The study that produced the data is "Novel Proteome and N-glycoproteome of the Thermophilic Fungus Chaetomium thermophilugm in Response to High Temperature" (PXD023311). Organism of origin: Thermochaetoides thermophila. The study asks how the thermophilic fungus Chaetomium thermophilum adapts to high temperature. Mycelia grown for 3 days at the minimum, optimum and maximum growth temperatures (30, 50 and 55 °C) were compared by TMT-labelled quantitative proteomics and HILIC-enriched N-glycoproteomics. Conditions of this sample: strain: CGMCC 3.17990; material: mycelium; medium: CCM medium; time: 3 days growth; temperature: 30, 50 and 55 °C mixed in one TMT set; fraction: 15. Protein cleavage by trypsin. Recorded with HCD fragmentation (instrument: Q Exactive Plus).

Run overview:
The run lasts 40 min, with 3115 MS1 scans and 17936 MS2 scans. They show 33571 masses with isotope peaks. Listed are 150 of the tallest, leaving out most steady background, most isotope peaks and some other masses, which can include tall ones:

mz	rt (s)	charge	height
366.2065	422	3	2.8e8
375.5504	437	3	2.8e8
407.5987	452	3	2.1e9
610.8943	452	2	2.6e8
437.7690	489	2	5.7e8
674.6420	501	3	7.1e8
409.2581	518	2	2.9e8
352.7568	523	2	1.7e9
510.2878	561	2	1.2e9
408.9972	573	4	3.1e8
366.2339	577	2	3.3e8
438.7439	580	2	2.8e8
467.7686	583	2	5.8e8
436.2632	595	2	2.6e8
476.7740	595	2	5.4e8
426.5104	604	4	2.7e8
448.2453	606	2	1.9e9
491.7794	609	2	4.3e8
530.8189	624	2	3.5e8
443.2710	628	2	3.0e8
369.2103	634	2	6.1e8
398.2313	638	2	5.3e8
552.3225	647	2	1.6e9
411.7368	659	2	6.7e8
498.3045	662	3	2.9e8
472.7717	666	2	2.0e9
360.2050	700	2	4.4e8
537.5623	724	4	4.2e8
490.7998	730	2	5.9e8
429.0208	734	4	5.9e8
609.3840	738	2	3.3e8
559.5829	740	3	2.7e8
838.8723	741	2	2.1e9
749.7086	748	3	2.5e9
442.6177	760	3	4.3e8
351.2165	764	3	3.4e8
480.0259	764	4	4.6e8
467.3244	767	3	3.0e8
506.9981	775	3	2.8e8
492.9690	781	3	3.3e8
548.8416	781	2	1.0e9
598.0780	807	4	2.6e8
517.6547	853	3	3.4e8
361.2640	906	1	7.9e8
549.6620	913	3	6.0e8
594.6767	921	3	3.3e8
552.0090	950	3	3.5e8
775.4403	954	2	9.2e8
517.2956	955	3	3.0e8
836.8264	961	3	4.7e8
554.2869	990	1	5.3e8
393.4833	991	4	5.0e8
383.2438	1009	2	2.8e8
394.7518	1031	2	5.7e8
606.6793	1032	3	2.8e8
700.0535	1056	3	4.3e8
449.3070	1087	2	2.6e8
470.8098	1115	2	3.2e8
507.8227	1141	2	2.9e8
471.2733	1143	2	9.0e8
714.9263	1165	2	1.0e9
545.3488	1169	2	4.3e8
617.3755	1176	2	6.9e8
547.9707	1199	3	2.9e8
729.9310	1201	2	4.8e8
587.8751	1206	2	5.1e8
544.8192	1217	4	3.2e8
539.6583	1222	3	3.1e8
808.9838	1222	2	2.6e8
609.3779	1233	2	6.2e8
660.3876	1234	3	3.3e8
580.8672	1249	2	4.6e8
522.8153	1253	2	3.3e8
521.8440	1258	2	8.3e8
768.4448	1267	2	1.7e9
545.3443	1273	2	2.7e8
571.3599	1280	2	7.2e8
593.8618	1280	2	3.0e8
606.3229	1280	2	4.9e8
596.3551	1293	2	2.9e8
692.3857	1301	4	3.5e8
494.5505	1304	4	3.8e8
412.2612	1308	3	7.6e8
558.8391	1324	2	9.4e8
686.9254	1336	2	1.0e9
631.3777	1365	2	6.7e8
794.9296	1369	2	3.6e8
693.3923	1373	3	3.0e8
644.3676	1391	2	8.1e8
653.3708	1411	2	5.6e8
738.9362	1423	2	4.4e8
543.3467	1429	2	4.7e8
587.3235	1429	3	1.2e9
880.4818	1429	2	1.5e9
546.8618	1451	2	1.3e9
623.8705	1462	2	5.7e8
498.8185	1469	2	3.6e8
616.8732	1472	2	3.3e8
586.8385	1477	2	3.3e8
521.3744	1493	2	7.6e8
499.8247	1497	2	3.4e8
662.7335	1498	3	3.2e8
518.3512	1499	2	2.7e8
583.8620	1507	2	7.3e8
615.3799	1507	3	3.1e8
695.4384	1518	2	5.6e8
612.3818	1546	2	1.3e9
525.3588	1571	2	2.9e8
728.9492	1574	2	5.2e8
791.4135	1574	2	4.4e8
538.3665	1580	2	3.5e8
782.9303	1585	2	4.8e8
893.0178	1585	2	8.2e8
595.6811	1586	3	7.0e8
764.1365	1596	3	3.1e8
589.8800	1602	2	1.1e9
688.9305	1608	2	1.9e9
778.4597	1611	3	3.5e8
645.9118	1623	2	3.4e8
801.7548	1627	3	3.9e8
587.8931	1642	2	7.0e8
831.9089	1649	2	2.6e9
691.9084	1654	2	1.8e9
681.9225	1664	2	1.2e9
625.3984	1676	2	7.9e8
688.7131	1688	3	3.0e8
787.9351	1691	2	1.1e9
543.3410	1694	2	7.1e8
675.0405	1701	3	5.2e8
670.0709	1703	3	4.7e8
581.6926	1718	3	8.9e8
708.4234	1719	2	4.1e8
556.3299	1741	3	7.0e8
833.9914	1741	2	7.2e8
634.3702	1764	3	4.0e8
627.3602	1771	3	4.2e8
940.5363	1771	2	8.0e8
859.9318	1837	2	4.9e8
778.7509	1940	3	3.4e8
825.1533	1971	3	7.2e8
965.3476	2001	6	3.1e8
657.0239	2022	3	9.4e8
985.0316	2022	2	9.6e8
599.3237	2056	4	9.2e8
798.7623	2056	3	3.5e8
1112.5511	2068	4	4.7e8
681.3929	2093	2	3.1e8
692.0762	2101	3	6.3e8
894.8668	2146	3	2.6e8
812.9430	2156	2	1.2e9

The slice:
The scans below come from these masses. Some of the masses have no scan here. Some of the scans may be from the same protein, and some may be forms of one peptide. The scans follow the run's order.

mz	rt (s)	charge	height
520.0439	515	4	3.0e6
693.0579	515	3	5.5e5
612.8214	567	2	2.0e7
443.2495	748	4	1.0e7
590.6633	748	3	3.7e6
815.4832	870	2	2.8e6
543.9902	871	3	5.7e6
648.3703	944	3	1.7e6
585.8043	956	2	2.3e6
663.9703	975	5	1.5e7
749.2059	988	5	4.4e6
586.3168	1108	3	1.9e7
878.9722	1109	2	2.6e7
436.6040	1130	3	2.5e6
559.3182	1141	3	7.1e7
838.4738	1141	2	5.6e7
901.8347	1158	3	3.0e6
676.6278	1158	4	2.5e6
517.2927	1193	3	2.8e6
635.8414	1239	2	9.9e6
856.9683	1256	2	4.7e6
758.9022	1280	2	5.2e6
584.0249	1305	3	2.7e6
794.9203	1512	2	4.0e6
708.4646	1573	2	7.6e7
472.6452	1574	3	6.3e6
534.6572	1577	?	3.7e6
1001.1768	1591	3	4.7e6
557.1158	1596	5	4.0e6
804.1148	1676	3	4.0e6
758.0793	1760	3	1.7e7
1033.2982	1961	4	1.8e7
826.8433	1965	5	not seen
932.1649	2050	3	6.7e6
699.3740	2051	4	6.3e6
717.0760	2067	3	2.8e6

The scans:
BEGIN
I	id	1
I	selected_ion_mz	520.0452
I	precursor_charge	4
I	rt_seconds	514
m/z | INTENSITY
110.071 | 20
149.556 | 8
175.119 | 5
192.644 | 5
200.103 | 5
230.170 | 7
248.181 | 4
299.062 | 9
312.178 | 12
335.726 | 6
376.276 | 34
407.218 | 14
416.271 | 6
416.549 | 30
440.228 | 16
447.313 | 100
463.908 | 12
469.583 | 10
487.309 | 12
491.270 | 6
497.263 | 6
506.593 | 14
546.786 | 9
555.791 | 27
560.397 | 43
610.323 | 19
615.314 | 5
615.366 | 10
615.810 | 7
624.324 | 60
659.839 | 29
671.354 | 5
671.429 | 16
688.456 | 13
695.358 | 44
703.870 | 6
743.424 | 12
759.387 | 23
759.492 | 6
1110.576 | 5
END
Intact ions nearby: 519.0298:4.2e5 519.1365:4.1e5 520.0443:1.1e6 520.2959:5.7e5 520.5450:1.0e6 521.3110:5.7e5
Ranked matches:
  (+229.16)-SVAQQHTEHAAQIAK(+229.16)	secure
From: Reticulon-like protein (CTHT_0038600, G0S8M4, Chaetomium thermophilum)
Matched peaks: y1 = 376.276 | y2 = 447.313 | y3 = 560.397 | y4 = 688.456 | y5 = 759.492 | b2 = 416.271 | b3 = 487.309 | b4 = 615.366 | b5 = 743.424 | b7^2+ = 491.270 | b8 = 1110.576 | b8^2+ = 555.791 | b9^2+ = 624.324 | b9^3+ = 416.549 | b10^2+ = 659.839 | b10^3+ = 440.228 | b11^2+ = 695.358 | b11^3+ = 463.908 | b12^2+ = 759.387 | b12^3+ = 506.593 | y4-17 = 671.429 | b8-18^2+ = 546.786 | b9-18^2+ = 615.314 | b9-17^2+ = 615.810 | int(AQ) = 200.103 | immonium H = 110.071 | whole tag = 230.170

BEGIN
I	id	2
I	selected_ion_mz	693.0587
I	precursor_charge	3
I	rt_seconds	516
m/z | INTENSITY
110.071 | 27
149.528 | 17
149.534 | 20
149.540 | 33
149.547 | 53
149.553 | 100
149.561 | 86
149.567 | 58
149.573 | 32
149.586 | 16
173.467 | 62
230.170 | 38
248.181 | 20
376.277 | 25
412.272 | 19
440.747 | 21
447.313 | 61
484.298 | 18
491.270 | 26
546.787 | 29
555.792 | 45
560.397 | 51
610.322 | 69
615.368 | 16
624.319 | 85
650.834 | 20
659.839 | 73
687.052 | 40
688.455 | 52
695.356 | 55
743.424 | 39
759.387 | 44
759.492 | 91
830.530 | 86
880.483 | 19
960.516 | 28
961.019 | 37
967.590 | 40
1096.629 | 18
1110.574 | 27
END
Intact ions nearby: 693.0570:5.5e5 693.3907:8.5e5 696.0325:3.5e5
Same neutral mass as scan 1, in a different charge state and at about the same time. Shared peaks include that scan's b10^2+, b11^2+, b12^2+, y1, y2, y3, y4 and y5.
Ranked matches:
  (+229.16)-SVAQQHTEHAAQIAK(+229.16)	secure
From: Reticulon-like protein (CTHT_0038600, G0S8M4, Chaetomium thermophilum)
Matched peaks: y1 = 376.277 | y2 = 447.313 | y3 = 560.397 | y4 = 688.455 | y5 = 759.492 | y6 = 830.530 | y7 = 967.590 | y7^2+ = 484.298 | y8 = 1096.629 | b4 = 615.368 | b5 = 743.424 | b6 = 880.483 | b6^2+ = 440.747 | b7^2+ = 491.270 | b8 = 1110.574 | b8^2+ = 555.792 | b9^2+ = 624.319 | b10^2+ = 659.839 | b11^2+ = 695.356 | b12^2+ = 759.387 | b8-18^2+ = 546.787 | b10-18^2+ = 650.834 | precursor-18^3+ = 687.052 | immonium H = 110.071 | whole tag = 230.170

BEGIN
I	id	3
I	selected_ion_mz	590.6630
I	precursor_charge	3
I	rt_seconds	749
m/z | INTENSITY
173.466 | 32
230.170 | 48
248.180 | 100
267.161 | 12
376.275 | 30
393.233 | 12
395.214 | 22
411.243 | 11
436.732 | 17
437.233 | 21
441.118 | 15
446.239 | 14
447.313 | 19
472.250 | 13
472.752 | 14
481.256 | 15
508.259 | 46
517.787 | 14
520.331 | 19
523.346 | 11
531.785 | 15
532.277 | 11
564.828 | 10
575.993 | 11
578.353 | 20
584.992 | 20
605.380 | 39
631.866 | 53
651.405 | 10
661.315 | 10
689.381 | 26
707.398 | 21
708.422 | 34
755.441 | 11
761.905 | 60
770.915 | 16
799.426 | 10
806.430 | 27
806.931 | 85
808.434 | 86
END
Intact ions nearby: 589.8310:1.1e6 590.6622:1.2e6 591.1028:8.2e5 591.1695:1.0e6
Ranked matches:
  (+229.16)-HGHLDTAVEMAK(+229.16) via the M+3 peak	secure
From: Protein FYV10 (CTHT_0025790, G0S679, Chaetomium thermophilum)
Matched peaks: y1 = 376.275 | y2 = 447.313 | y3 = 578.353 | y4 = 707.398 | b5^2+ = 395.214 | b7^2+ = 481.256 | y4-18 = 689.381 | b6-18^2+ = 436.732 | b7-18^2+ = 472.250 | whole tag = 230.170 | b6-18^2+ 13C = 437.233 | b7-18^2+ 13C = 472.752

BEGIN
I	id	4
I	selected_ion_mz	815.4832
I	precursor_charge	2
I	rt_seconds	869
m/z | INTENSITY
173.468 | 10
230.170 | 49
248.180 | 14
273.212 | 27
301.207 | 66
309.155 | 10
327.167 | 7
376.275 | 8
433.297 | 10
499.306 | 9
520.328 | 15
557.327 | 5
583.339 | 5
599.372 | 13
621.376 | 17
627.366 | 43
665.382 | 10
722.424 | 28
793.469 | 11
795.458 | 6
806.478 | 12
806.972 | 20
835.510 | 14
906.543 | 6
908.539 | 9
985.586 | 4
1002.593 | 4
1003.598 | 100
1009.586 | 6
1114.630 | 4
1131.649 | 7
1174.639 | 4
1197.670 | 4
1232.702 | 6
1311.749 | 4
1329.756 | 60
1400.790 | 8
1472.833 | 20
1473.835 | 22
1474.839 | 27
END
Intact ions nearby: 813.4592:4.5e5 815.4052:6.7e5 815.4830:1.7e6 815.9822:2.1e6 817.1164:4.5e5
Ranked matches:
  (+229.16)-APTQPALTTSGK(+229.16)	secure
From: Nucleoporin NUP145 (NUP145, G0SAK3, Chaetomium thermophilum)
Matched peaks: y1 = 376.275 | y2 = 433.297 | y3 = 520.328 | y4 = 621.376 | y5 = 722.424 | y6 = 835.510 | y7 = 906.543 | y8 = 1003.598 | y9 = 1131.649 | y10 = 1232.702 | y11 = 1329.756 | y11^2+ = 665.382 | b1 = 301.207 | b3 = 499.306 | b4 = 627.366 | b6 = 795.458 | b7 = 908.539 | b8 = 1009.586 | b10 = 1197.670 | y8-18 = 985.586 | y9-17 = 1114.630 | y9-18^2+ = 557.327 | y11-18 = 1311.749 | a1 = 273.212 | a4 = 599.372 | precursor-18^2+ = 806.478 | precursor-17^2+ = 806.972 | int(PTQ-18) = 309.155 | int(PTQ) = 327.167 | whole tag = 230.170

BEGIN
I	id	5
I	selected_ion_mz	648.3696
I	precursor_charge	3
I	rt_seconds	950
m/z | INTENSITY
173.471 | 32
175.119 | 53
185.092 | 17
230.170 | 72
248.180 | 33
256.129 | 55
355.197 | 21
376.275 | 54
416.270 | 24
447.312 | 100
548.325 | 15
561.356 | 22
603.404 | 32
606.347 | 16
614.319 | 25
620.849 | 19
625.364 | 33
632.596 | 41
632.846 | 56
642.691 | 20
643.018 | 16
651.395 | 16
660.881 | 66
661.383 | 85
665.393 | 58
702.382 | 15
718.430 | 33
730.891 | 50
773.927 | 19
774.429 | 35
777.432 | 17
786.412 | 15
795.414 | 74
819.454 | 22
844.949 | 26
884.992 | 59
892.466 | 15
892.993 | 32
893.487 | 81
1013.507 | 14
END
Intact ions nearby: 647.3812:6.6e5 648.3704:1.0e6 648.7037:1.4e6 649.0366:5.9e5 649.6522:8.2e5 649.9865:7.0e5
Ranked matches: unidentified

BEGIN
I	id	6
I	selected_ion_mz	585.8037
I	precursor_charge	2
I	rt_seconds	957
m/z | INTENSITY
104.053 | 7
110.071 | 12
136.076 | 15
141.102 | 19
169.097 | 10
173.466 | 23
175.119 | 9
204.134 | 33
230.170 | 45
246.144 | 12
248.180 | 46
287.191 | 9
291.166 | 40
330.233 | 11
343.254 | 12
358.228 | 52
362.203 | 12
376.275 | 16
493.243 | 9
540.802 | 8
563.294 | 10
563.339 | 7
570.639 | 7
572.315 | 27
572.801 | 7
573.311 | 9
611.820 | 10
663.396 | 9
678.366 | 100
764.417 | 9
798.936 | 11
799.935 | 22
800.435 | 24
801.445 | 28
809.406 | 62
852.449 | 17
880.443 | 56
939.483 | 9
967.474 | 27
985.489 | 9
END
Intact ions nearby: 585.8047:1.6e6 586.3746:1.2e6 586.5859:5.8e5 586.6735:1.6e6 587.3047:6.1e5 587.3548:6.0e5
Ranked matches: unassigned

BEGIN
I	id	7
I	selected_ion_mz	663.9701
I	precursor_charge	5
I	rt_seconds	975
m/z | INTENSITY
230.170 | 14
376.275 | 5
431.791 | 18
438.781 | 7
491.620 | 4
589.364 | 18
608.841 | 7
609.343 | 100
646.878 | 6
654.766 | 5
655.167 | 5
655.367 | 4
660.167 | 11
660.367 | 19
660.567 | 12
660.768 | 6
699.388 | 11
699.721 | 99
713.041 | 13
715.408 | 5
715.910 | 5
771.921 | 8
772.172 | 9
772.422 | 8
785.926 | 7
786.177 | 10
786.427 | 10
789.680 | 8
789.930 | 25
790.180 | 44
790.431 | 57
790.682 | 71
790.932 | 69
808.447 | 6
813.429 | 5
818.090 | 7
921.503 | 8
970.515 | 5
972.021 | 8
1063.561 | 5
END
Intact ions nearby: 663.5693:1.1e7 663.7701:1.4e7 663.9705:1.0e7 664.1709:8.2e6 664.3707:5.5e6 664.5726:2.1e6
Ranked matches:
  (+229.16)-TSTK(+229.16)PEDVRPEWHDLSDK(+229.16)EK(+229.16) via the M+2 peak	probable
From: Putative heme binding protein (CTHT_0052070, G0SDK1, Chaetomium thermophilum)
Matched peaks: y1 = 376.275 | y3^2+ = 431.791 | y6^2+ = 589.364 | y7^2+ = 646.878 | y8^2+ = 715.408 | y9^2+ = 808.447 | y11^2+ = 921.503 | y13^3+ = 699.721 | y16^3+ = 813.429 | b4^2+ = 438.781 | b7^2+ = 609.343 | b9^3+ = 491.620 | b14^3+ = 713.041 | b17^3+ = 818.090 | precursor-17^5+ = 660.167 | int(K(+229.16)PED) = 699.388 | whole tag = 230.170 | precursor-17^5+ 13C = 660.367 | precursor-17^5+ 13C2 = 660.567 | precursor-17^5+ 13C3 = 660.768 | y8^2+ 13C = 715.910

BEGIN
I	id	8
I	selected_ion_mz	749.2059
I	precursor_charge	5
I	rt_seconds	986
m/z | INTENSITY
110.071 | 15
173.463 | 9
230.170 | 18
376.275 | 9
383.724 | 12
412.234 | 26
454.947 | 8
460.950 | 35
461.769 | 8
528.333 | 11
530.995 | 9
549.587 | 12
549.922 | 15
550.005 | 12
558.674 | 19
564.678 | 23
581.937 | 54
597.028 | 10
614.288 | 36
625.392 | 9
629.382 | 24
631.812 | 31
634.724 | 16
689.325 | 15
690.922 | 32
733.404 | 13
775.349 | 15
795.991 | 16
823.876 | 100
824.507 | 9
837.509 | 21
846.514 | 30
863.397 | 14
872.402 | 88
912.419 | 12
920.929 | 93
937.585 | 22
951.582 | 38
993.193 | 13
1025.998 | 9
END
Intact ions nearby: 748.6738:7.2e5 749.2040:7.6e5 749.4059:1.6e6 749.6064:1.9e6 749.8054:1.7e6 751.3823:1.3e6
Ranked matches:
  (+229.16)-GGLATHGVTK(+229.16)PLTPLPPPGDDEREDNNEK(+229.16)	secure
From: Uncharacterized protein (CTHT_0017180, G0S2G8, Chaetomium thermophilum)
Matched peaks: y1 = 376.275 | y4 = 733.404 | y8^2+ = 631.812 | y9^2+ = 689.325 | y11^2+ = 775.349 | y12^2+ = 823.876 | y12^3+ = 549.587 | y13^2+ = 872.402 | y13^3+ = 581.937 | y14^2+ = 920.929 | y14^3+ = 614.288 | y16^2+ = 1025.998 | b4 = 528.333 | b5 = 629.382 | b6^2+ = 383.724 | b7^2+ = 412.234 | b8^2+ = 461.769 | b10^2+ = 690.922 | b10^3+ = 460.950 | b12^2+ = 795.991 | b12^3+ = 530.995 | b13^2+ = 846.514 | b13^3+ = 564.678 | b14^3+ = 597.028 | b15^2+ = 951.582 | b15^3+ = 634.724 | y13-18^2+ = 863.397 | y14-17^2+ = 912.419 | b13-18^2+ = 837.509 | immonium H = 110.071 | whole tag = 230.170 | y12^3+ 13C = 549.922

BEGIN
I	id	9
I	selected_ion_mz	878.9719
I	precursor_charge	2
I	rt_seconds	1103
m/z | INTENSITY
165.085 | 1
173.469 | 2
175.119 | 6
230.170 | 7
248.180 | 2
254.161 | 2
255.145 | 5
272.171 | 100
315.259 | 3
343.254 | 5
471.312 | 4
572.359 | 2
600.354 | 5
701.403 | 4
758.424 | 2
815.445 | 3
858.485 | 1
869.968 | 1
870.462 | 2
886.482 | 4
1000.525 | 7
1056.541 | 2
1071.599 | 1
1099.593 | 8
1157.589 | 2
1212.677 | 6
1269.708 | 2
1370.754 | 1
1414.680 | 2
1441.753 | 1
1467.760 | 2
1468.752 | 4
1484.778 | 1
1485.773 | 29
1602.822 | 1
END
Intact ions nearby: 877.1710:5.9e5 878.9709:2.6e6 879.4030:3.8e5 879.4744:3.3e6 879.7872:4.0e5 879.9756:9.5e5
Ranked matches:
  (+229.16)-LQETGGANVLGTDPR	secure
From: Carbamoyl phosphate synthase arginine-specific large chain, mitochondrial (CTHT_0009410, G0S0B3, Chaetomium thermophilum)
Matched peaks: y1 = 175.119 | y2 = 272.171 | y11 = 1056.541 | y12 = 1157.589 | y14 = 1414.680 | b1 = 343.254 | b2 = 471.312 | b3 = 600.354 | b4 = 701.403 | b5 = 758.424 | b6 = 815.445 | b7 = 886.482 | b8 = 1000.525 | b9 = 1099.593 | b10 = 1212.677 | b11 = 1269.708 | b12 = 1370.754 | b13 = 1485.773 | y2-18 = 254.161 | y2-17 = 255.145 | b13-18 = 1467.760 | b13-17 = 1468.752 | a1 = 315.259 | a3 = 572.359 | a7 = 858.485 | a9 = 1071.599 | precursor-18^2+ = 869.968 | precursor-17^2+ = 870.462 | whole tag = 230.170

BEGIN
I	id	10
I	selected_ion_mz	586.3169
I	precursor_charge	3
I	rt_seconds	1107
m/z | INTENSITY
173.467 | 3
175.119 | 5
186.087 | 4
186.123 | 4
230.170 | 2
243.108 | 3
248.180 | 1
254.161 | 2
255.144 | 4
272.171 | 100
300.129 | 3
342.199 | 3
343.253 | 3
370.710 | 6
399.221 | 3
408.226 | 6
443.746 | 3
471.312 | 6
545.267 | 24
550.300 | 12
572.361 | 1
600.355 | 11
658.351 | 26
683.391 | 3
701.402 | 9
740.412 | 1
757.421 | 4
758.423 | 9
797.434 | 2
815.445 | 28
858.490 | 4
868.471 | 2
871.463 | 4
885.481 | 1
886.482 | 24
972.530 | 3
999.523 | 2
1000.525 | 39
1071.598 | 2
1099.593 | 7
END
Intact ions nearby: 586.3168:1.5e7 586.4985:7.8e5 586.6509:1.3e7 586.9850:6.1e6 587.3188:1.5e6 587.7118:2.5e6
The same neutral mass as scan 9, in a different charge state and at about the same time. Recurring here: scan 9's b4, b5, b6, b7, b8, b9, y1 and y2.
Ranked matches:
  (+229.16)-LQETGGANVLGTDPR	secure
From: Carbamoyl phosphate synthase arginine-specific large chain, mitochondrial (CTHT_0009410, G0S0B3, Chaetomium thermophilum)
Matched peaks: y1 = 175.119 | y2 = 272.171 | y5 = 545.267 | y6 = 658.351 | y7 = 757.421 | y8 = 871.463 | y10 = 999.523 | b1 = 343.253 | b2 = 471.312 | b3 = 600.355 | b4 = 701.402 | b5 = 758.423 | b6 = 815.445 | b7 = 886.482 | b8 = 1000.525 | b9 = 1099.593 | y2-18 = 254.161 | y2-17 = 255.144 | b4-18 = 683.391 | b5-18 = 740.412 | b6-18 = 797.434 | b7-18 = 868.471 | a3 = 572.361 | a7 = 858.490 | a8 = 972.530 | a9 = 1071.598 | int(AN) = 186.087 | int(GAN) = 243.108 | int(GGAN) = 300.129 | whole tag = 230.170

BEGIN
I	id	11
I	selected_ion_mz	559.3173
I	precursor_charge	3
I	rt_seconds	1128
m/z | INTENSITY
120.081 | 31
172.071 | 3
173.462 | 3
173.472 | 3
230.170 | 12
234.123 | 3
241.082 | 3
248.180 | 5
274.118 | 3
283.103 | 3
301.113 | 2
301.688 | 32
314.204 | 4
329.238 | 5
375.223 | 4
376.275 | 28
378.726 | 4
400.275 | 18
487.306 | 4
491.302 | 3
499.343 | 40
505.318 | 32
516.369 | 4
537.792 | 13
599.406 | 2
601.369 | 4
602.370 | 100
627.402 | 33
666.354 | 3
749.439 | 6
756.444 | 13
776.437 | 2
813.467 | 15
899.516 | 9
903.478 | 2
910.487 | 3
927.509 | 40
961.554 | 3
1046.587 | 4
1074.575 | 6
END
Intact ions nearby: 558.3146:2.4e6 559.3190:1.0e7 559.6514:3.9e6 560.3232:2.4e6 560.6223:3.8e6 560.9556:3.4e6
Ranked matches:
  (+229.16)-VAVQEGNFPEK(+229.16)	secure
From: Uncharacterized protein (CTHT_0013550, G0S1G8, Chaetomium thermophilum)
Matched peaks: y1 = 376.275 | y2 = 505.318 | y3 = 602.370 | y3^2+ = 301.688 | y4 = 749.439 | y4^2+ = 375.223 | b1 = 329.238 | b2 = 400.275 | b3 = 499.343 | b4 = 627.402 | b5 = 756.444 | b6 = 813.467 | b7 = 927.509 | b8 = 1074.575 | y2-18 = 487.306 | y6-17 = 903.478 | b7-17 = 910.487 | a4 = 599.406 | a7 = 899.516 | a8 = 1046.587 | int(GN) = 172.071 | int(EGN-18) = 283.103 | int(EGN) = 301.113 | immonium F = 120.081 | whole tag = 230.170

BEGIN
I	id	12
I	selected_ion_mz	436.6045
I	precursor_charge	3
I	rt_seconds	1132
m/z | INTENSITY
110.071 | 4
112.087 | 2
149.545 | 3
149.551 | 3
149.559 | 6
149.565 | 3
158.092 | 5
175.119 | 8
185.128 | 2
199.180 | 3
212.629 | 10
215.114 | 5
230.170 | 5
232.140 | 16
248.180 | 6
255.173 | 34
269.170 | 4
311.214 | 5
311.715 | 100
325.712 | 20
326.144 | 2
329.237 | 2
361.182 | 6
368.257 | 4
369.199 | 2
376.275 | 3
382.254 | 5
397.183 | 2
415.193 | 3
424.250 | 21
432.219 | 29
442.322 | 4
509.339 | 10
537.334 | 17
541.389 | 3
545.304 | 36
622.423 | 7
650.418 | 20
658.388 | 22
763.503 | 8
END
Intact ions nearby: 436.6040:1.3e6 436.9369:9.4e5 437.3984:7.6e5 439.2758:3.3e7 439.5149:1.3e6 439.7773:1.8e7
Ranked matches:
  (+229.16)-H(+57.02)IILLAEGR	probable
From: Adenosylhomocysteinase (CTHT_0031560, G0S4M7, Chaetomium thermophilum)
Matched peaks: y1 = 175.119 | y2 = 232.140 | y3 = 361.182 | y4 = 432.219 | y5 = 545.304 | y6 = 658.388 | b1 = 424.250 | b1^2+ = 212.629 | b2 = 537.334 | b2^2+ = 269.170 | b3 = 650.418 | b3^2+ = 325.712 | b4 = 763.503 | b4^2+ = 382.254 | y1-17 = 158.092 | y2-17 = 215.114 | y4-17 = 415.193 | a2 = 509.339 | a3 = 622.423 | int(LA) = 185.128 | immonium H = 110.071 | immonium R-17 = 112.087 | whole tag = 230.170

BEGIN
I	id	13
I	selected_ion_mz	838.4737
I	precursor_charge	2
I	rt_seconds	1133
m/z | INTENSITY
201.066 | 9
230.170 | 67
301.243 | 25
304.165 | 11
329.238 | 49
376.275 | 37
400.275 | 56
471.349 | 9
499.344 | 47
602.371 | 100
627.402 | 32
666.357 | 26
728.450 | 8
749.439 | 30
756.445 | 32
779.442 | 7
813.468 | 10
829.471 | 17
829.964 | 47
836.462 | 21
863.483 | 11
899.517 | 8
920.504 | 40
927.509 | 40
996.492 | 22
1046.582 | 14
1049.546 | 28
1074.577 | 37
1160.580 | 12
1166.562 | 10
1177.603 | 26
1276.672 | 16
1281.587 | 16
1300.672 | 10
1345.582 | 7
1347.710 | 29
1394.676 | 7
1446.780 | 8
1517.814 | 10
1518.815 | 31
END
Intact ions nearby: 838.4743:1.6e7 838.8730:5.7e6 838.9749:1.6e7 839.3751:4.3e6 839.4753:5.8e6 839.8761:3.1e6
The same neutral mass as scan 11, in a different charge state and at about the same time. The peaks in common include scan 11's b4, b5, b6, b7, b8, y1, y3 and y4.
Ranked matches:
  (+229.16)-VAVQEGNFPEK(+229.16)	secure
From: Uncharacterized protein (CTHT_0013550, G0S1G8, Chaetomium thermophilum)
Matched peaks: y1 = 376.275 | y3 = 602.371 | y4 = 749.439 | y5 = 863.483 | y6 = 920.504 | y7 = 1049.546 | y8 = 1177.603 | y9 = 1276.672 | y10 = 1347.710 | b1 = 329.238 | b2 = 400.275 | b3 = 499.344 | b4 = 627.402 | b5 = 756.445 | b6 = 813.468 | b7 = 927.509 | b8 = 1074.577 | b10 = 1300.672 | y8-17 = 1160.580 | a1 = 301.243 | a3 = 471.349 | a5 = 728.450 | a7 = 899.517 | a8 = 1046.582 | precursor-18^2+ = 829.471 | precursor-17^2+ = 829.964 | whole tag = 230.170

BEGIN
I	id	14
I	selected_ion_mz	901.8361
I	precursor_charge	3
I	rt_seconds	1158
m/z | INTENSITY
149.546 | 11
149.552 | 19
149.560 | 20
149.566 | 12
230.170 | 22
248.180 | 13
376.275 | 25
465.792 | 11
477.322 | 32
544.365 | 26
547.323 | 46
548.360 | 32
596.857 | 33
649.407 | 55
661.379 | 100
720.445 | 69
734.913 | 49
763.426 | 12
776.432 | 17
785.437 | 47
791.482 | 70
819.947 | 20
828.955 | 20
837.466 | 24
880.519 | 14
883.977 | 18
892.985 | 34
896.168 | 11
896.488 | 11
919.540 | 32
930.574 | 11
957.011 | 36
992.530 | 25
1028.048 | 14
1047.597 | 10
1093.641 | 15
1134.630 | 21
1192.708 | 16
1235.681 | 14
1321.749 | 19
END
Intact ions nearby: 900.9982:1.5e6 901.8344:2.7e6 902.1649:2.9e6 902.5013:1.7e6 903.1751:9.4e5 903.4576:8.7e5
Ranked matches:
  (+229.16)-SK(+229.16)GQAYVEFTSQQAATATK(+229.16)	secure
From: RRM domain-containing protein (CTHT_0013150, G0S1C9, Chaetomium thermophilum)
Matched peaks: y1 = 376.275 | y2 = 477.322 | y3 = 548.360 | y4 = 649.407 | y5 = 720.445 | y6 = 791.482 | y7 = 919.540 | y8 = 1047.597 | y9 = 1134.630 | y10 = 1235.681 | b5 = 930.574 | b5^2+ = 465.792 | b6 = 1093.641 | b6^2+ = 547.323 | b7 = 1192.708 | b7^2+ = 596.857 | b8 = 1321.749 | b8^2+ = 661.379 | b9^2+ = 734.913 | b10^2+ = 785.437 | b11^2+ = 828.955 | b12^2+ = 892.985 | b13^2+ = 957.011 | b14^2+ = 992.530 | b15^2+ = 1028.048 | b10-18^2+ = 776.432 | b11-18^2+ = 819.947 | b12-18^2+ = 883.977 | whole tag = 230.170

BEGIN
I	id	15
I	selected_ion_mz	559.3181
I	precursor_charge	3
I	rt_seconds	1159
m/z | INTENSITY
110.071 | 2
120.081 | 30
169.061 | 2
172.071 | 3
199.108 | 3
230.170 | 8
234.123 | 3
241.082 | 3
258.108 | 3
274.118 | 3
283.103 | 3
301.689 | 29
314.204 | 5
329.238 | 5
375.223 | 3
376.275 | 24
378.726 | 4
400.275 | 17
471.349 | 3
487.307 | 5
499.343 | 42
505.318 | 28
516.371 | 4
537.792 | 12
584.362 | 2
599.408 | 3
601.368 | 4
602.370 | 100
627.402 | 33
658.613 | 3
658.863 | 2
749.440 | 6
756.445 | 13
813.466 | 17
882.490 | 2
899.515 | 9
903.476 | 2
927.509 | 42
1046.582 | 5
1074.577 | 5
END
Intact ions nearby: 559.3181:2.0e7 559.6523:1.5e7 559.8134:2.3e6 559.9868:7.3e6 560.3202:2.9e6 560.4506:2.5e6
Same neutral mass as scan 13, at another charge and at about the same time. Shared peaks include scan 13's b4, b5, b6, b7, b8, y1, y3 and y4.
Ranked matches:
  (+229.16)-VAVQEGNFPEK(+229.16)	secure
From: Uncharacterized protein (CTHT_0013550, G0S1G8, Chaetomium thermophilum)
Matched peaks: y1 = 376.275 | y2 = 505.318 | y3 = 602.370 | y3^2+ = 301.689 | y4 = 749.440 | y4^2+ = 375.223 | b1 = 329.238 | b2 = 400.275 | b3 = 499.343 | b4 = 627.402 | b5 = 756.445 | b6 = 813.466 | b7 = 927.509 | b8 = 1074.577 | y2-18 = 487.307 | y3-18 = 584.362 | y6-17 = 903.476 | a3 = 471.349 | a4 = 599.408 | a7 = 899.515 | a8 = 1046.582 | int(GN) = 172.071 | int(QE) = 258.108 | immonium F = 120.081 | whole tag = 230.170

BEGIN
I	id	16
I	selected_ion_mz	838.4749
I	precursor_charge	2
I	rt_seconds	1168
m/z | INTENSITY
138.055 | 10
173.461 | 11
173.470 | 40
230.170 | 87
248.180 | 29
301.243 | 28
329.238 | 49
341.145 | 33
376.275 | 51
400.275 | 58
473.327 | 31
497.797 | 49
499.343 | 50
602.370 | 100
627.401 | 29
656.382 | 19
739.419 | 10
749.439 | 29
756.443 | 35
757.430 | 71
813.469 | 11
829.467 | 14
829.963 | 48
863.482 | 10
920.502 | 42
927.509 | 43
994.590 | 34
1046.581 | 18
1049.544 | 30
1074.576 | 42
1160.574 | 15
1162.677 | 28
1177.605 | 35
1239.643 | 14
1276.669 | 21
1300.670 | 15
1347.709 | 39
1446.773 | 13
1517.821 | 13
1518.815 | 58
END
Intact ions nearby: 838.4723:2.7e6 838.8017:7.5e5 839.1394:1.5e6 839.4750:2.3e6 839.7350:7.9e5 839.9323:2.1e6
The same precursor as scan 13. Recurring here: that scan's y3, y4, y5, y6, y7, y8, y9 and y10.
Ranked matches:
  (+229.16)-VAVQEGNFPEK(+229.16)	secure
From: Uncharacterized protein (CTHT_0013550, G0S1G8, Chaetomium thermophilum)
Matched peaks: y1 = 376.275 | y3 = 602.370 | y4 = 749.439 | y5 = 863.482 | y6 = 920.502 | y7 = 1049.544 | y8 = 1177.605 | y9 = 1276.669 | y10 = 1347.709 | b1 = 329.238 | b2 = 400.275 | b3 = 499.343 | b4 = 627.401 | b5 = 756.443 | b6 = 813.469 | b7 = 927.509 | b8 = 1074.576 | b10 = 1300.670 | y8-17 = 1160.574 | b5-17 = 739.419 | a1 = 301.243 | a8 = 1046.581 | precursor-18^2+ = 829.467 | precursor-17^2+ = 829.963 | whole tag = 230.170

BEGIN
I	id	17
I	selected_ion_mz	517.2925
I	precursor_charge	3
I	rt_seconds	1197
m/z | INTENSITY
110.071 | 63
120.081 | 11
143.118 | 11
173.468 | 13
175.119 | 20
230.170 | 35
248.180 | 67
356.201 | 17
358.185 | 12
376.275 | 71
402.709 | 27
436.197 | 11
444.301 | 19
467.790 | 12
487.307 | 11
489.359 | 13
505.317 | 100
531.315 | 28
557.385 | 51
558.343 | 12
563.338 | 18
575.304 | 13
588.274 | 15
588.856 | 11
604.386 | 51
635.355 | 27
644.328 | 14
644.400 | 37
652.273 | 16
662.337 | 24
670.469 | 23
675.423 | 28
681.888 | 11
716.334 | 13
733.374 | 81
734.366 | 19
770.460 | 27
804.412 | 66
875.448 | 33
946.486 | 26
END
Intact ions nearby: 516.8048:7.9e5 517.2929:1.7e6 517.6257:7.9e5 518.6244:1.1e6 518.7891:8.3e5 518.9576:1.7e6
Ranked matches:
  (+229.16)-VMDSAAAAVEK(+229.16)	secure
From: Uncharacterized protein (CTHT_0062050, G0SE13, Chaetomium thermophilum)
Matched peaks: y1 = 376.275 | y2 = 505.317 | y3 = 604.386 | y4 = 675.423 | b3 = 575.304 | b4 = 662.337 | b5 = 733.374 | b6 = 804.412 | b7 = 875.448 | b8 = 946.486 | y2-18 = 487.307 | b4-18 = 644.328 | whole tag = 230.170

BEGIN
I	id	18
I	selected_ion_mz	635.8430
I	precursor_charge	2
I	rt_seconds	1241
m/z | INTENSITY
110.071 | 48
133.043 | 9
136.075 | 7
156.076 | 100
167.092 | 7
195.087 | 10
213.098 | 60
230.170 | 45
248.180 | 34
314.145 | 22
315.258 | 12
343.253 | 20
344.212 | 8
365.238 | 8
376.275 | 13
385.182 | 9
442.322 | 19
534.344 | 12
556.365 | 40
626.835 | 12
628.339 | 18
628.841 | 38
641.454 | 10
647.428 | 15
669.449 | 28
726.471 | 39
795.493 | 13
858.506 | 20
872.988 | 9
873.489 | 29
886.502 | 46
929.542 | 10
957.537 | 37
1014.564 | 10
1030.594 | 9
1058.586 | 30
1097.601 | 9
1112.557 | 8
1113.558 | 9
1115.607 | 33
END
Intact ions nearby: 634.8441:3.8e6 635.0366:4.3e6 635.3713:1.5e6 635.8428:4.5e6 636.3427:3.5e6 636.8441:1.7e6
Ranked matches:
  (+229.16)-LVNLGC(+57.02)ATGH	secure
From: Adenosylhomocysteinase (CTHT_0031560, G0S4M7, Chaetomium thermophilum)
Matched peaks: y1 = 156.076 | y2 = 213.098 | y3 = 314.145 | y4 = 385.182 | b1 = 343.253 | b2 = 442.322 | b3 = 556.365 | b4 = 669.449 | b5 = 726.471 | b6 = 886.502 | b7 = 957.537 | b8 = 1058.586 | b9 = 1115.607 | y2-18 = 195.087 | b9-18 = 1097.601 | a1 = 315.258 | a4 = 641.454 | a6 = 858.506 | a7 = 929.542 | a8 = 1030.594 | precursor-18^2+ = 626.835 | immonium H = 110.071 | immonium C(cam) = 133.043 | whole tag = 230.170

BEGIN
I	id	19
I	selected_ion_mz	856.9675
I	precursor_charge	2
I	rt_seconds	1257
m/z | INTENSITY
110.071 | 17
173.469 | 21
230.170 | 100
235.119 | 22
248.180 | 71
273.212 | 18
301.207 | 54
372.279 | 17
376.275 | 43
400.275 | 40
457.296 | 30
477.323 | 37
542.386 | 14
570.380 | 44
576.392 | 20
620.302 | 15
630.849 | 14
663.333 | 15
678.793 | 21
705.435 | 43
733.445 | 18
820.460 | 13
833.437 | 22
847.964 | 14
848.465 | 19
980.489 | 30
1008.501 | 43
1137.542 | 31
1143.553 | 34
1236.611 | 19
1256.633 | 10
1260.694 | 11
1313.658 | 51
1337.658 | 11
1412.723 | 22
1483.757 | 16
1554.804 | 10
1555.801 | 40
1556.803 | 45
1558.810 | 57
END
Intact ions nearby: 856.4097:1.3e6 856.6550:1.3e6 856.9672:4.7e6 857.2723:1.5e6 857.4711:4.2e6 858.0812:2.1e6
Ranked matches:
  (+229.16)-AVGLYC(+57.02)DEVTK(+229.16)	secure
From: Mtf2-like C-terminal domain-containing protein (CTHT_0049280, G0SB87, Chaetomium thermophilum)
Matched peaks: y1 = 376.275 | y2 = 477.323 | y3 = 576.392 | y4 = 705.435 | y5 = 820.460 | y6 = 980.489 | y7 = 1143.553 | y8 = 1256.633 | y9 = 1313.658 | y10 = 1412.723 | b1 = 301.207 | b2 = 400.275 | b3 = 457.296 | b4 = 570.380 | b5 = 733.445 | b7 = 1008.501 | b8 = 1137.542 | b9 = 1236.611 | b10 = 1337.658 | a1 = 273.212 | a2 = 372.279 | a4 = 542.386 | precursor-18^2+ = 847.964 | whole tag = 230.170 | precursor-18^2+ 13C = 848.465

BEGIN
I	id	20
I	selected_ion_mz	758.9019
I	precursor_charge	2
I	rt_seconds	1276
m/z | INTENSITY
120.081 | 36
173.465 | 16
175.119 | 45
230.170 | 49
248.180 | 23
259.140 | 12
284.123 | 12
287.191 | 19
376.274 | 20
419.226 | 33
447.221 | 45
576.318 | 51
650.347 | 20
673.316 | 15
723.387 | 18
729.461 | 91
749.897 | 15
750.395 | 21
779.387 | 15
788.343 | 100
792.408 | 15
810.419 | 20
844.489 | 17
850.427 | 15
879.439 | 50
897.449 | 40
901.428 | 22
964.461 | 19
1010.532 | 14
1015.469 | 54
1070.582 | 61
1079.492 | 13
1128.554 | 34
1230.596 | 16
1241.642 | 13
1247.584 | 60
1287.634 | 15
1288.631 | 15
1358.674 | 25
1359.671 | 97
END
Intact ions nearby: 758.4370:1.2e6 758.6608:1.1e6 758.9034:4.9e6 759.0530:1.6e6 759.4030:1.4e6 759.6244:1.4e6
Ranked matches:
  (+229.16)-GC(+57.02)PEDLNLITR	secure
From: Transmembrane 9 superfamily member (CTHT_0030340, G0S3R4, Chaetomium thermophilum)
Matched peaks: y1 = 175.119 | y6 = 729.461 | y7 = 844.489 | y9 = 1070.582 | b1 = 287.191 | b2 = 447.221 | b4 = 673.316 | b5 = 788.343 | b6 = 901.428 | b7 = 1015.469 | b8 = 1128.554 | b9 = 1241.642 | y2-17 = 259.140 | a2 = 419.226 | precursor-18^2+ = 749.897 | precursor-17^2+ = 750.395 | whole tag = 230.170

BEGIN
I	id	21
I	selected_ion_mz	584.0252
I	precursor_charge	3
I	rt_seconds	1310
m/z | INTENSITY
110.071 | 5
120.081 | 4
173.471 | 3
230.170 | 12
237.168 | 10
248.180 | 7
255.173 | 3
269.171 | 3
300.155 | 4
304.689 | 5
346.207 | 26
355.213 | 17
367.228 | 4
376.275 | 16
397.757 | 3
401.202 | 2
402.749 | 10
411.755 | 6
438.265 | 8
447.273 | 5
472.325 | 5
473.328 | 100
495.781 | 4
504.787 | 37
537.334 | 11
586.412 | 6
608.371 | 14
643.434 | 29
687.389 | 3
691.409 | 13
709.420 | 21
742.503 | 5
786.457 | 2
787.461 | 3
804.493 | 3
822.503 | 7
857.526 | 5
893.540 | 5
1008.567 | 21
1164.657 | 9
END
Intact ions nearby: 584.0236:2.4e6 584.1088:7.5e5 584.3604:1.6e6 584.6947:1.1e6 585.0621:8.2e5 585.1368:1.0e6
Ranked matches:
  (+229.16)-HAVATLADVGLPK(+229.16)	secure
From: THIF-type NAD/FAD binding fold domain-containing protein (CTHT_0014830, G0S1U3, Chaetomium thermophilum)
Matched peaks: y1 = 376.275 | y2 = 473.328 | y2^2+ = 237.168 | y3 = 586.412 | y4 = 643.434 | y5 = 742.503 | y6 = 857.526 | b1 = 367.228 | b2 = 438.265 | b3 = 537.334 | b3^2+ = 269.171 | b4 = 608.371 | b4^2+ = 304.689 | b5 = 709.420 | b5^2+ = 355.213 | b6 = 822.503 | b6^2+ = 411.755 | b7 = 893.540 | b7^2+ = 447.273 | b8 = 1008.567 | b8^2+ = 504.787 | b10 = 1164.657 | b5-18 = 691.409 | b5-18^2+ = 346.207 | b6-18 = 804.493 | b6-18^2+ = 402.749 | b8-18^2+ = 495.781 | int(LAD) = 300.155 | int(TLAD) = 401.202 | immonium H = 110.071 | whole tag = 230.170

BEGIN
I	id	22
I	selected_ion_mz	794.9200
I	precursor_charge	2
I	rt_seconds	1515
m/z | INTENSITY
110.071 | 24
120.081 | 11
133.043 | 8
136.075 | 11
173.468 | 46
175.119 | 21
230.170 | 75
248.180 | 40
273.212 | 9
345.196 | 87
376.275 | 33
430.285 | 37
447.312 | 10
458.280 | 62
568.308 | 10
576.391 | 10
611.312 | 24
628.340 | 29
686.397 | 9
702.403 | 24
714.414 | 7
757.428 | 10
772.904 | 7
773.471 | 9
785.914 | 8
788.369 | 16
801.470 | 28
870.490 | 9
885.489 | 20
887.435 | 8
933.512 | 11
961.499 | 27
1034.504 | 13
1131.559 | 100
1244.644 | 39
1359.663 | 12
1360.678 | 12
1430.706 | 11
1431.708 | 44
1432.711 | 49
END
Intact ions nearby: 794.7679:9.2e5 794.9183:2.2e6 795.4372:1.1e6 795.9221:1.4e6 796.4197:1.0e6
Ranked matches:
  (+229.16)-DLPFVC(+57.02)PPTGTR	secure
From: Transmembrane 9 superfamily member (CTHT_0030340, G0S3R4, Chaetomium thermophilum)
Matched peaks: y1 = 175.119 | y6 = 628.340 | y7 = 788.369 | y8 = 887.435 | y9 = 1034.504 | y10 = 1131.559 | y11 = 1244.644 | b1 = 345.196 | b2 = 458.280 | b4 = 702.403 | b5 = 801.470 | b6 = 961.499 | y6-17 = 611.312 | a2 = 430.285 | a5 = 773.471 | precursor-18^2+ = 785.914 | immonium F = 120.081 | immonium C(cam) = 133.043 | whole tag = 230.170

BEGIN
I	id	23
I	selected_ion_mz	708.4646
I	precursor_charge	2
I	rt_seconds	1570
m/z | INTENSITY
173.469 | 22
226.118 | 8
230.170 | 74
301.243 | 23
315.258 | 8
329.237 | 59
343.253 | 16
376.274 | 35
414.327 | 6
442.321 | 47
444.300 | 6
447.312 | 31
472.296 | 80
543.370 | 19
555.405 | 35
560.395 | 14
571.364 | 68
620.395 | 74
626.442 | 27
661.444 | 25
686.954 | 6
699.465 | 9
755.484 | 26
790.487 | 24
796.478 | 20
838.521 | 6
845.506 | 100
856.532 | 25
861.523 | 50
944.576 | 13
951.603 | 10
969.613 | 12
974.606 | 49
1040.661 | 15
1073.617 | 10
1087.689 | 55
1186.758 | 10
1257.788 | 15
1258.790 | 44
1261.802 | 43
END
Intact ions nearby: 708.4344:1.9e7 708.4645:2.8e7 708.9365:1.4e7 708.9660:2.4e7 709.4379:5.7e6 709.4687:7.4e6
Ranked matches:
  (+229.16)-VILAETIAK(+229.16)	secure
From: Methylenetetrahydrofolate dehydrogenase [NAD(+)] (CTHT_0009210, G0S093, Chaetomium thermophilum)
Matched peaks: y1 = 376.274 | y2 = 447.312 | y3 = 560.395 | y4 = 661.444 | y5 = 790.487 | y6 = 861.523 | y7 = 974.606 | y8 = 1087.689 | b1 = 329.237 | b2 = 442.321 | b3 = 555.405 | b4 = 626.442 | b5 = 755.484 | b6 = 856.532 | b7 = 969.613 | b8 = 1040.661 | y3-17 = 543.370 | b6-18 = 838.521 | b7-18 = 951.603 | a1 = 301.243 | a2 = 414.327 | precursor-18^2+ = 699.465 | whole tag = 230.170
Probable co-eluting peptide: (+229.16)-LEVPQPFK(+229.16) [z=2] - b2 = 472.296 | b3 = 571.364 | y3 = 620.395 | b5 = 796.478 | y5 = 845.506 | y6 = 944.576 | y7 = 1073.617

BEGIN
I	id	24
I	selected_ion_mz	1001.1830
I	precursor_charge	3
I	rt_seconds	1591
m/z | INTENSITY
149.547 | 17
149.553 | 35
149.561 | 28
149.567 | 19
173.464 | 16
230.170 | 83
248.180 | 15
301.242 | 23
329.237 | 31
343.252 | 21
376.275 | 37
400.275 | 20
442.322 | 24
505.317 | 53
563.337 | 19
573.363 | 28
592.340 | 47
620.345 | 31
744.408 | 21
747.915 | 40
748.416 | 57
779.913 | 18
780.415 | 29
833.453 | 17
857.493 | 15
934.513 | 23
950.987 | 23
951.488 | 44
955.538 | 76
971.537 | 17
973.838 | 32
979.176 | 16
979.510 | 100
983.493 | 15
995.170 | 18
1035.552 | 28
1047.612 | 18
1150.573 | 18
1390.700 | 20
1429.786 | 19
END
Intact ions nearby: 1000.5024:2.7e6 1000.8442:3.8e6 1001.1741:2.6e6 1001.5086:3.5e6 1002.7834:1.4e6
Ranked matches: unassigned

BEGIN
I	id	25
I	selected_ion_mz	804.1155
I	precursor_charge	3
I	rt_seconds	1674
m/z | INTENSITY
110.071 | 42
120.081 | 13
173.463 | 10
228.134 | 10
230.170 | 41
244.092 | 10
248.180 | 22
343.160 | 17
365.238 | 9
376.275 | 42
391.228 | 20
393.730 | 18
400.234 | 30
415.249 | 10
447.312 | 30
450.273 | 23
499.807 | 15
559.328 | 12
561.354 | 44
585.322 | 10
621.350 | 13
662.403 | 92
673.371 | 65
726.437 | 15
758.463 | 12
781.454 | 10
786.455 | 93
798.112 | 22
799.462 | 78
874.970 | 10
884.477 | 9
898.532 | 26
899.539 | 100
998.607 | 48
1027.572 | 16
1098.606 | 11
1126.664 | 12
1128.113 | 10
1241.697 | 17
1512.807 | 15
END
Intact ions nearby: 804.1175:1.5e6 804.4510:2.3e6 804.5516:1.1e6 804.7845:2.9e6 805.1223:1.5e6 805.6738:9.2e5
Ranked matches:
  (+229.16)-DTINIIVQDAAEVHTNAK(+229.16)	secure
From: Mtf2-like C-terminal domain-containing protein (CTHT_0049280, G0SB87, Chaetomium thermophilum)
Matched peaks: y1 = 376.275 | y2 = 447.312 | y3 = 561.354 | y4 = 662.403 | y5 = 799.462 | y5^2+ = 400.234 | y6 = 898.532 | y7 = 1027.572 | y8 = 1098.606 | y9^2+ = 585.322 | b3 = 559.328 | b4 = 673.371 | b5 = 786.455 | b6 = 899.539 | b7 = 998.607 | b8 = 1126.664 | b9 = 1241.697 | b12 = 1512.807 | b14^2+ = 874.970 | y5-18 = 781.454 | y5-18^2+ = 391.228 | a5 = 758.463 | precursor-18^3+ = 798.112 | int(IN) = 228.134 | int(QD) = 244.092 | int(VQD) = 343.160 | immonium H = 110.071 | whole tag = 230.170

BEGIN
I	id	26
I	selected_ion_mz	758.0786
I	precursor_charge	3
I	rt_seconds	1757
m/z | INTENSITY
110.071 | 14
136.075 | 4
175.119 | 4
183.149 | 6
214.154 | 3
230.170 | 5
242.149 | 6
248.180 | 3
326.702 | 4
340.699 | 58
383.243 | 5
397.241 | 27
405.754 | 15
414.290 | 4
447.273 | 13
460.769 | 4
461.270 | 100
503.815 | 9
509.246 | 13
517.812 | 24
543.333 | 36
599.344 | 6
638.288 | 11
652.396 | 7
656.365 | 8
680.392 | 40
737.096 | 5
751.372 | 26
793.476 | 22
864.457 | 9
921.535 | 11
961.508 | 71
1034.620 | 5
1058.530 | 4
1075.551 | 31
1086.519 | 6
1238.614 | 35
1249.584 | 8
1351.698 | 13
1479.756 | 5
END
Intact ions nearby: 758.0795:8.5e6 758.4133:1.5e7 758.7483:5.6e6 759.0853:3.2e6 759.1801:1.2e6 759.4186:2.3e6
Ranked matches:
  (+229.16)-ALEHLQIYNPILEYGNR	secure
From: Methylenetetrahydrofolate dehydrogenase [NAD(+)] (CTHT_0009210, G0S093, Chaetomium thermophilum)
Matched peaks: y1 = 175.119 | y4 = 509.246 | y5 = 638.288 | y6 = 751.372 | y7 = 864.457 | y8 = 961.508 | y9 = 1075.551 | y10 = 1238.614 | y11 = 1351.698 | y12 = 1479.756 | b2 = 414.290 | b3 = 543.333 | b4 = 680.392 | b4^2+ = 340.699 | b5 = 793.476 | b5^2+ = 397.241 | b6 = 921.535 | b6^2+ = 461.270 | b7 = 1034.620 | b7^2+ = 517.812 | b8^2+ = 599.344 | b9^2+ = 656.365 | y9-17 = 1058.530 | a4 = 652.396 | int(LQ-28) = 214.154 | int(LQ) = 242.149 | immonium H = 110.071 | immonium Y = 136.075 | whole tag = 230.170

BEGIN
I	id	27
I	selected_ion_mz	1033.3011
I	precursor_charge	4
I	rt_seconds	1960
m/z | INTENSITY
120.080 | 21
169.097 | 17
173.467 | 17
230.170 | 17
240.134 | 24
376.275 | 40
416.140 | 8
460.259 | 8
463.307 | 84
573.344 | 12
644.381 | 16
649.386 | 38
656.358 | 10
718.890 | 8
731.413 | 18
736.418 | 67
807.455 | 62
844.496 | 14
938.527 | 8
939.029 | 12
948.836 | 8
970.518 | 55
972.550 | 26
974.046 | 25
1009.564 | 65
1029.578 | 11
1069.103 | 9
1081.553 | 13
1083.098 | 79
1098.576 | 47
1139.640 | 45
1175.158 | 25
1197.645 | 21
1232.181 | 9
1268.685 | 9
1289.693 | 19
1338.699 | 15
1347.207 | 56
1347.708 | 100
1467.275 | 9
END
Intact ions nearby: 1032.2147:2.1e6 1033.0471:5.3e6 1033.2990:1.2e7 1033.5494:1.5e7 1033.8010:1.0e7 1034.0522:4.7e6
Ranked matches:
  (+229.16)-ETLASIQGPNAPRPTLAAFLANDDPAAVQYASWSK(+229.16) via the M+1 peak	secure
From: Methylenetetrahydrofolate dehydrogenase [NAD(+)] (CTHT_0009210, G0S093, Chaetomium thermophilum)
Matched peaks: y1 = 376.275 | y2 = 463.307 | y3 = 649.386 | y4 = 736.418 | y5 = 807.455 | y6 = 970.518 | y7 = 1098.576 | y8 = 1197.645 | y9 = 1268.685 | y11^2+ = 718.890 | b2 = 460.259 | b3 = 573.344 | b4 = 644.381 | b5 = 731.413 | b6 = 844.496 | b7 = 972.550 | b8 = 1029.578 | b16^2+ = 938.527 | b17^2+ = 974.046 | b18^2+ = 1009.564 | b19^2+ = 1083.098 | b20^2+ = 1139.640 | b21^2+ = 1175.158 | b22^2+ = 1232.181 | b23^2+ = 1289.693 | b24^2+ = 1347.207 | y7-17 = 1081.553 | b24-17^2+ = 1338.699 | int(AP) = 169.097 | int(PAA) = 240.134 | int(ANDD) = 416.140 | immonium F = 120.080 | whole tag = 230.170 | b16^2+ 13C = 939.029 | b24^2+ 13C = 1347.708

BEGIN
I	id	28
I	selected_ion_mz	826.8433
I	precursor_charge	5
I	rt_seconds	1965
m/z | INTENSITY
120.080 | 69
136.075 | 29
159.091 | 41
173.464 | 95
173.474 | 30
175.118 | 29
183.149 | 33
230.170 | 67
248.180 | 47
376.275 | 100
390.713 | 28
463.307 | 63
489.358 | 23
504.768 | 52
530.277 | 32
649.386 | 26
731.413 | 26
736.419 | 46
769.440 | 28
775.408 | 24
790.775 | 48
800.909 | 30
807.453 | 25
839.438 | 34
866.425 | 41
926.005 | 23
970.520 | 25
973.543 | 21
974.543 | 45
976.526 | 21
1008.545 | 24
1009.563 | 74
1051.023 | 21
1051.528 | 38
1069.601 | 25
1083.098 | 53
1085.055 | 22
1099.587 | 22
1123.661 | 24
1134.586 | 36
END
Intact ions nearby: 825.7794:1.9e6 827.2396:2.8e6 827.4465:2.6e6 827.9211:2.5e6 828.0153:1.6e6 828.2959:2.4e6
Ranked matches:
  (+229.16)-ETLASIQGPNAPRPTLAAFLANDDPAAVQYASWSK(+229.16) via the M+1 peak	probable
From: Methylenetetrahydrofolate dehydrogenase [NAD(+)] (CTHT_0009210, G0S093, Chaetomium thermophilum)
Matched peaks: y1 = 376.275 | y2 = 463.307 | y3 = 649.386 | y4 = 736.419 | y5 = 807.453 | y6 = 970.520 | b5 = 731.413 | b18^2+ = 1009.563 | b19^2+ = 1083.098 | immonium F = 120.080 | immonium Y = 136.075 | immonium W = 159.091 | whole tag = 230.170

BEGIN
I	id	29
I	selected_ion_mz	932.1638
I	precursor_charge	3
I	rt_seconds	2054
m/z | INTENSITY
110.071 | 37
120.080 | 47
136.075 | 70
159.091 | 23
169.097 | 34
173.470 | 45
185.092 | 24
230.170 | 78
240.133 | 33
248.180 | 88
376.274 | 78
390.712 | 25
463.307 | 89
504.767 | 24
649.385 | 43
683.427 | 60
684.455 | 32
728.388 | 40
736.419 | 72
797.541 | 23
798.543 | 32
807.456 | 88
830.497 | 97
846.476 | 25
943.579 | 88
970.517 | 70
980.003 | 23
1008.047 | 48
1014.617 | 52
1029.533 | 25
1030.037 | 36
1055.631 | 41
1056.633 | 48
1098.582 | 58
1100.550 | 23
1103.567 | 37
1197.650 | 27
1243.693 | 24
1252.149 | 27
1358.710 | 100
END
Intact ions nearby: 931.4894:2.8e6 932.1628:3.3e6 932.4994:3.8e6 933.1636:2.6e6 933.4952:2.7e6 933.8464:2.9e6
Ranked matches:
  (+229.16)-PTLAAFLANDDPAAVQYASWSK(+229.16)	secure
From: Methylenetetrahydrofolate dehydrogenase [NAD(+)] (CTHT_0009210, G0S093, Chaetomium thermophilum)
Matched peaks: y1 = 376.274 | y2 = 463.307 | y3 = 649.385 | y4 = 736.419 | y5 = 807.456 | y6 = 970.517 | y7 = 1098.582 | y8 = 1197.650 | b5 = 683.427 | b6 = 830.497 | b7 = 943.579 | b8 = 1014.617 | b10 = 1243.693 | b11 = 1358.710 | int(PA) = 169.097 | int(PAA) = 240.133 | immonium F = 120.080 | immonium Y = 136.075 | immonium W = 159.091 | whole tag = 230.170

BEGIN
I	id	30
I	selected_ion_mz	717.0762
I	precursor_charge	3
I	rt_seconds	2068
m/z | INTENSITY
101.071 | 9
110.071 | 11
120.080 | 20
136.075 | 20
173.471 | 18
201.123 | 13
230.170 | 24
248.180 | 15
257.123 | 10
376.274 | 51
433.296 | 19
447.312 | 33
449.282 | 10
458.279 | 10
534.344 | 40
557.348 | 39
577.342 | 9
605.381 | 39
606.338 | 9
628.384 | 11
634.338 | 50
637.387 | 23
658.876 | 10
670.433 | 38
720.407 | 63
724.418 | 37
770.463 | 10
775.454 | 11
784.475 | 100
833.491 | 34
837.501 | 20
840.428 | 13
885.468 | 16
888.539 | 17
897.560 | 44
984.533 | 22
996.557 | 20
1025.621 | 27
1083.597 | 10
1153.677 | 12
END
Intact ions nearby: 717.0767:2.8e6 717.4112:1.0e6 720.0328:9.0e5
Ranked matches:
  (+229.16)-DIVLNIQQYLDASAK(+229.16)	secure
From: Mtf2-like C-terminal domain-containing protein (CTHT_0049280, G0SB87, Chaetomium thermophilum)
Matched peaks: y1 = 376.274 | y2 = 447.312 | y3 = 534.344 | y4 = 605.381 | y5 = 720.407 | y6 = 833.491 | y7 = 996.557 | b2 = 458.279 | b3 = 557.348 | b4 = 670.433 | b5 = 784.475 | b6 = 897.560 | b7 = 1025.621 | b8 = 1153.677 | int(QQ) = 257.123 | immonium Q = 101.071 | immonium Y = 136.075 | whole tag = 230.170

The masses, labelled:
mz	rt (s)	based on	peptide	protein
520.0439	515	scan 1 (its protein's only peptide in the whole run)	(+229.16)-SVAQQHTEHAAQIAK(+229.16)	Reticulon-like protein (G0S8M4) (rests on one peptide)
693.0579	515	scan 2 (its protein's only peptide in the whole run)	(+229.16)-SVAQQHTEHAAQIAK(+229.16)	Reticulon-like protein (G0S8M4) (rests on one peptide)
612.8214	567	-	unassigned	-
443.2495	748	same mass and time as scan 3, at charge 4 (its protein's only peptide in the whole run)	(+229.16)-HGHLDTAVEMAK(+229.16) via the M+3 peak	Protein FYV10 (G0S679) (rests on one peptide)
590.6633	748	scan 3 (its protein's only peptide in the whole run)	(+229.16)-HGHLDTAVEMAK(+229.16) via the M+3 peak	Protein FYV10 (G0S679) (rests on one peptide)
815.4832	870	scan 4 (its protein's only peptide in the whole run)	(+229.16)-APTQPALTTSGK(+229.16)	NUP145 (rests on one peptide)
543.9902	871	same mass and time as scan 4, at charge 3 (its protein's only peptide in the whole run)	(+229.16)-APTQPALTTSGK(+229.16)	NUP145 (rests on one peptide)
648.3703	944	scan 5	unassigned	-
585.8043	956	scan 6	unassigned	-
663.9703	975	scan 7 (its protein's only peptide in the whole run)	(+229.16)-TSTK(+229.16)PEDVRPEWHDLSDK(+229.16)EK(+229.16) via the M+2 peak	Putative heme binding protein (G0SDK1) (rests on one peptide)
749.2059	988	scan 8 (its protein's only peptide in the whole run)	(+229.16)-GGLATHGVTK(+229.16)PLTPLPPPGDDEREDNNEK(+229.16)	Uncharacterized protein (G0S2G8) (rests on one peptide)
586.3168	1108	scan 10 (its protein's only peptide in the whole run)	(+229.16)-LQETGGANVLGTDPR	Carbamoyl phosphate synthase arginine-specific large chain, mitochondrial (G0S0B3) (rests on one peptide)
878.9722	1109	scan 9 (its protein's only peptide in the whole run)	(+229.16)-LQETGGANVLGTDPR	Carbamoyl phosphate synthase arginine-specific large chain, mitochondrial (G0S0B3) (rests on one peptide)
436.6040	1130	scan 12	(+229.16)-H(+57.02)IILLAEGR	Adenosylhomocysteinase (G0S4M7)
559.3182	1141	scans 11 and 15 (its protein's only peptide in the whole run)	(+229.16)-VAVQEGNFPEK(+229.16)	Uncharacterized protein (G0S1G8) (rests on one peptide)
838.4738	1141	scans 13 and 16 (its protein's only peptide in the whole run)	(+229.16)-VAVQEGNFPEK(+229.16)	Uncharacterized protein (G0S1G8) (rests on one peptide)
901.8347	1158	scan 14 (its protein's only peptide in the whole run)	(+229.16)-SK(+229.16)GQAYVEFTSQQAATATK(+229.16)	RRM domain-containing protein (G0S1C9) (rests on one peptide)
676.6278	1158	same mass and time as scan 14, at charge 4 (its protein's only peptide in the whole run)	(+229.16)-SK(+229.16)GQAYVEFTSQQAATATK(+229.16)	RRM domain-containing protein (G0S1C9) (rests on one peptide)
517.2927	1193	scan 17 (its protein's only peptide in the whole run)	(+229.16)-VMDSAAAAVEK(+229.16)	Uncharacterized protein (G0SE13) (rests on one peptide)
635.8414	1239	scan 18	(+229.16)-LVNLGC(+57.02)ATGH	Adenosylhomocysteinase (G0S4M7)
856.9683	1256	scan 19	(+229.16)-AVGLYC(+57.02)DEVTK(+229.16)	Mtf2-like C-terminal domain-containing protein (G0SB87)
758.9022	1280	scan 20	(+229.16)-GC(+57.02)PEDLNLITR	Transmembrane 9 superfamily member (G0S3R4)
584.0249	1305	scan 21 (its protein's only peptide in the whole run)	(+229.16)-HAVATLADVGLPK(+229.16)	THIF-type NAD/FAD binding fold domain-containing protein (G0S1U3) (rests on one peptide)
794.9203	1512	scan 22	(+229.16)-DLPFVC(+57.02)PPTGTR	Transmembrane 9 superfamily member (G0S3R4)
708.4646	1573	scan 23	(+229.16)-VILAETIAK(+229.16)	Methylenetetrahydrofolate dehydrogenase [NAD(+)] (G0S093)
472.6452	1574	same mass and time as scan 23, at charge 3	(+229.16)-VILAETIAK(+229.16)	Methylenetetrahydrofolate dehydrogenase [NAD(+)] (G0S093)
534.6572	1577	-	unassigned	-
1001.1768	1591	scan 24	unassigned	-
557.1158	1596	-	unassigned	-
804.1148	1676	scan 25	(+229.16)-DTINIIVQDAAEVHTNAK(+229.16)	Mtf2-like C-terminal domain-containing protein (G0SB87)
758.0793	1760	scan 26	(+229.16)-ALEHLQIYNPILEYGNR	Methylenetetrahydrofolate dehydrogenase [NAD(+)] (G0S093)
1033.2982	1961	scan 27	(+229.16)-ETLASIQGPNAPRPTLAAFLANDDPAAVQYASWSK(+229.16) via the M+1 peak	Methylenetetrahydrofolate dehydrogenase [NAD(+)] (G0S093)
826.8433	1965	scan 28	(+229.16)-ETLASIQGPNAPRPTLAAFLANDDPAAVQYASWSK(+229.16) via the M+1 peak	Methylenetetrahydrofolate dehydrogenase [NAD(+)] (G0S093)
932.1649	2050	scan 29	(+229.16)-PTLAAFLANDDPAAVQYASWSK(+229.16)	Methylenetetrahydrofolate dehydrogenase [NAD(+)] (G0S093)
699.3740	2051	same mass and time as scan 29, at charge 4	(+229.16)-PTLAAFLANDDPAAVQYASWSK(+229.16)	Methylenetetrahydrofolate dehydrogenase [NAD(+)] (G0S093)
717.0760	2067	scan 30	(+229.16)-DIVLNIQQYLDASAK(+229.16)	Mtf2-like C-terminal domain-containing protein (G0SB87)

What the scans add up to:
- Scans 12 and 18: 2 peptides of Adenosylhomocysteinase (CTHT_0031560, G0S4M7, Chaetomium thermophilum). These scans cover residues 338-356 of its 449 residues.
- Scans 19, 25 and 30: 3 peptides of Mtf2-like C-terminal domain-containing protein (CTHT_0049280, G0SB87, Chaetomium thermophilum). These scans cover residues 158-175 and 410-435 of its 479 residues.
- Scans 20 and 22: 2 peptides of Transmembrane 9 superfamily member (CTHT_0030340, G0S3R4, Chaetomium thermophilum). These scans cover residues 58-69 and 227-237 of its 687 residues.
- Scans 23, 26, 27, 28 and 29: 4 peptides of Methylenetetrahydrofolate dehydrogenase [NAD(+)] (CTHT_0009210, G0S093, Chaetomium thermophilum). These scans cover residues 16-24, 32-66 and 168-184 of its 343 residues.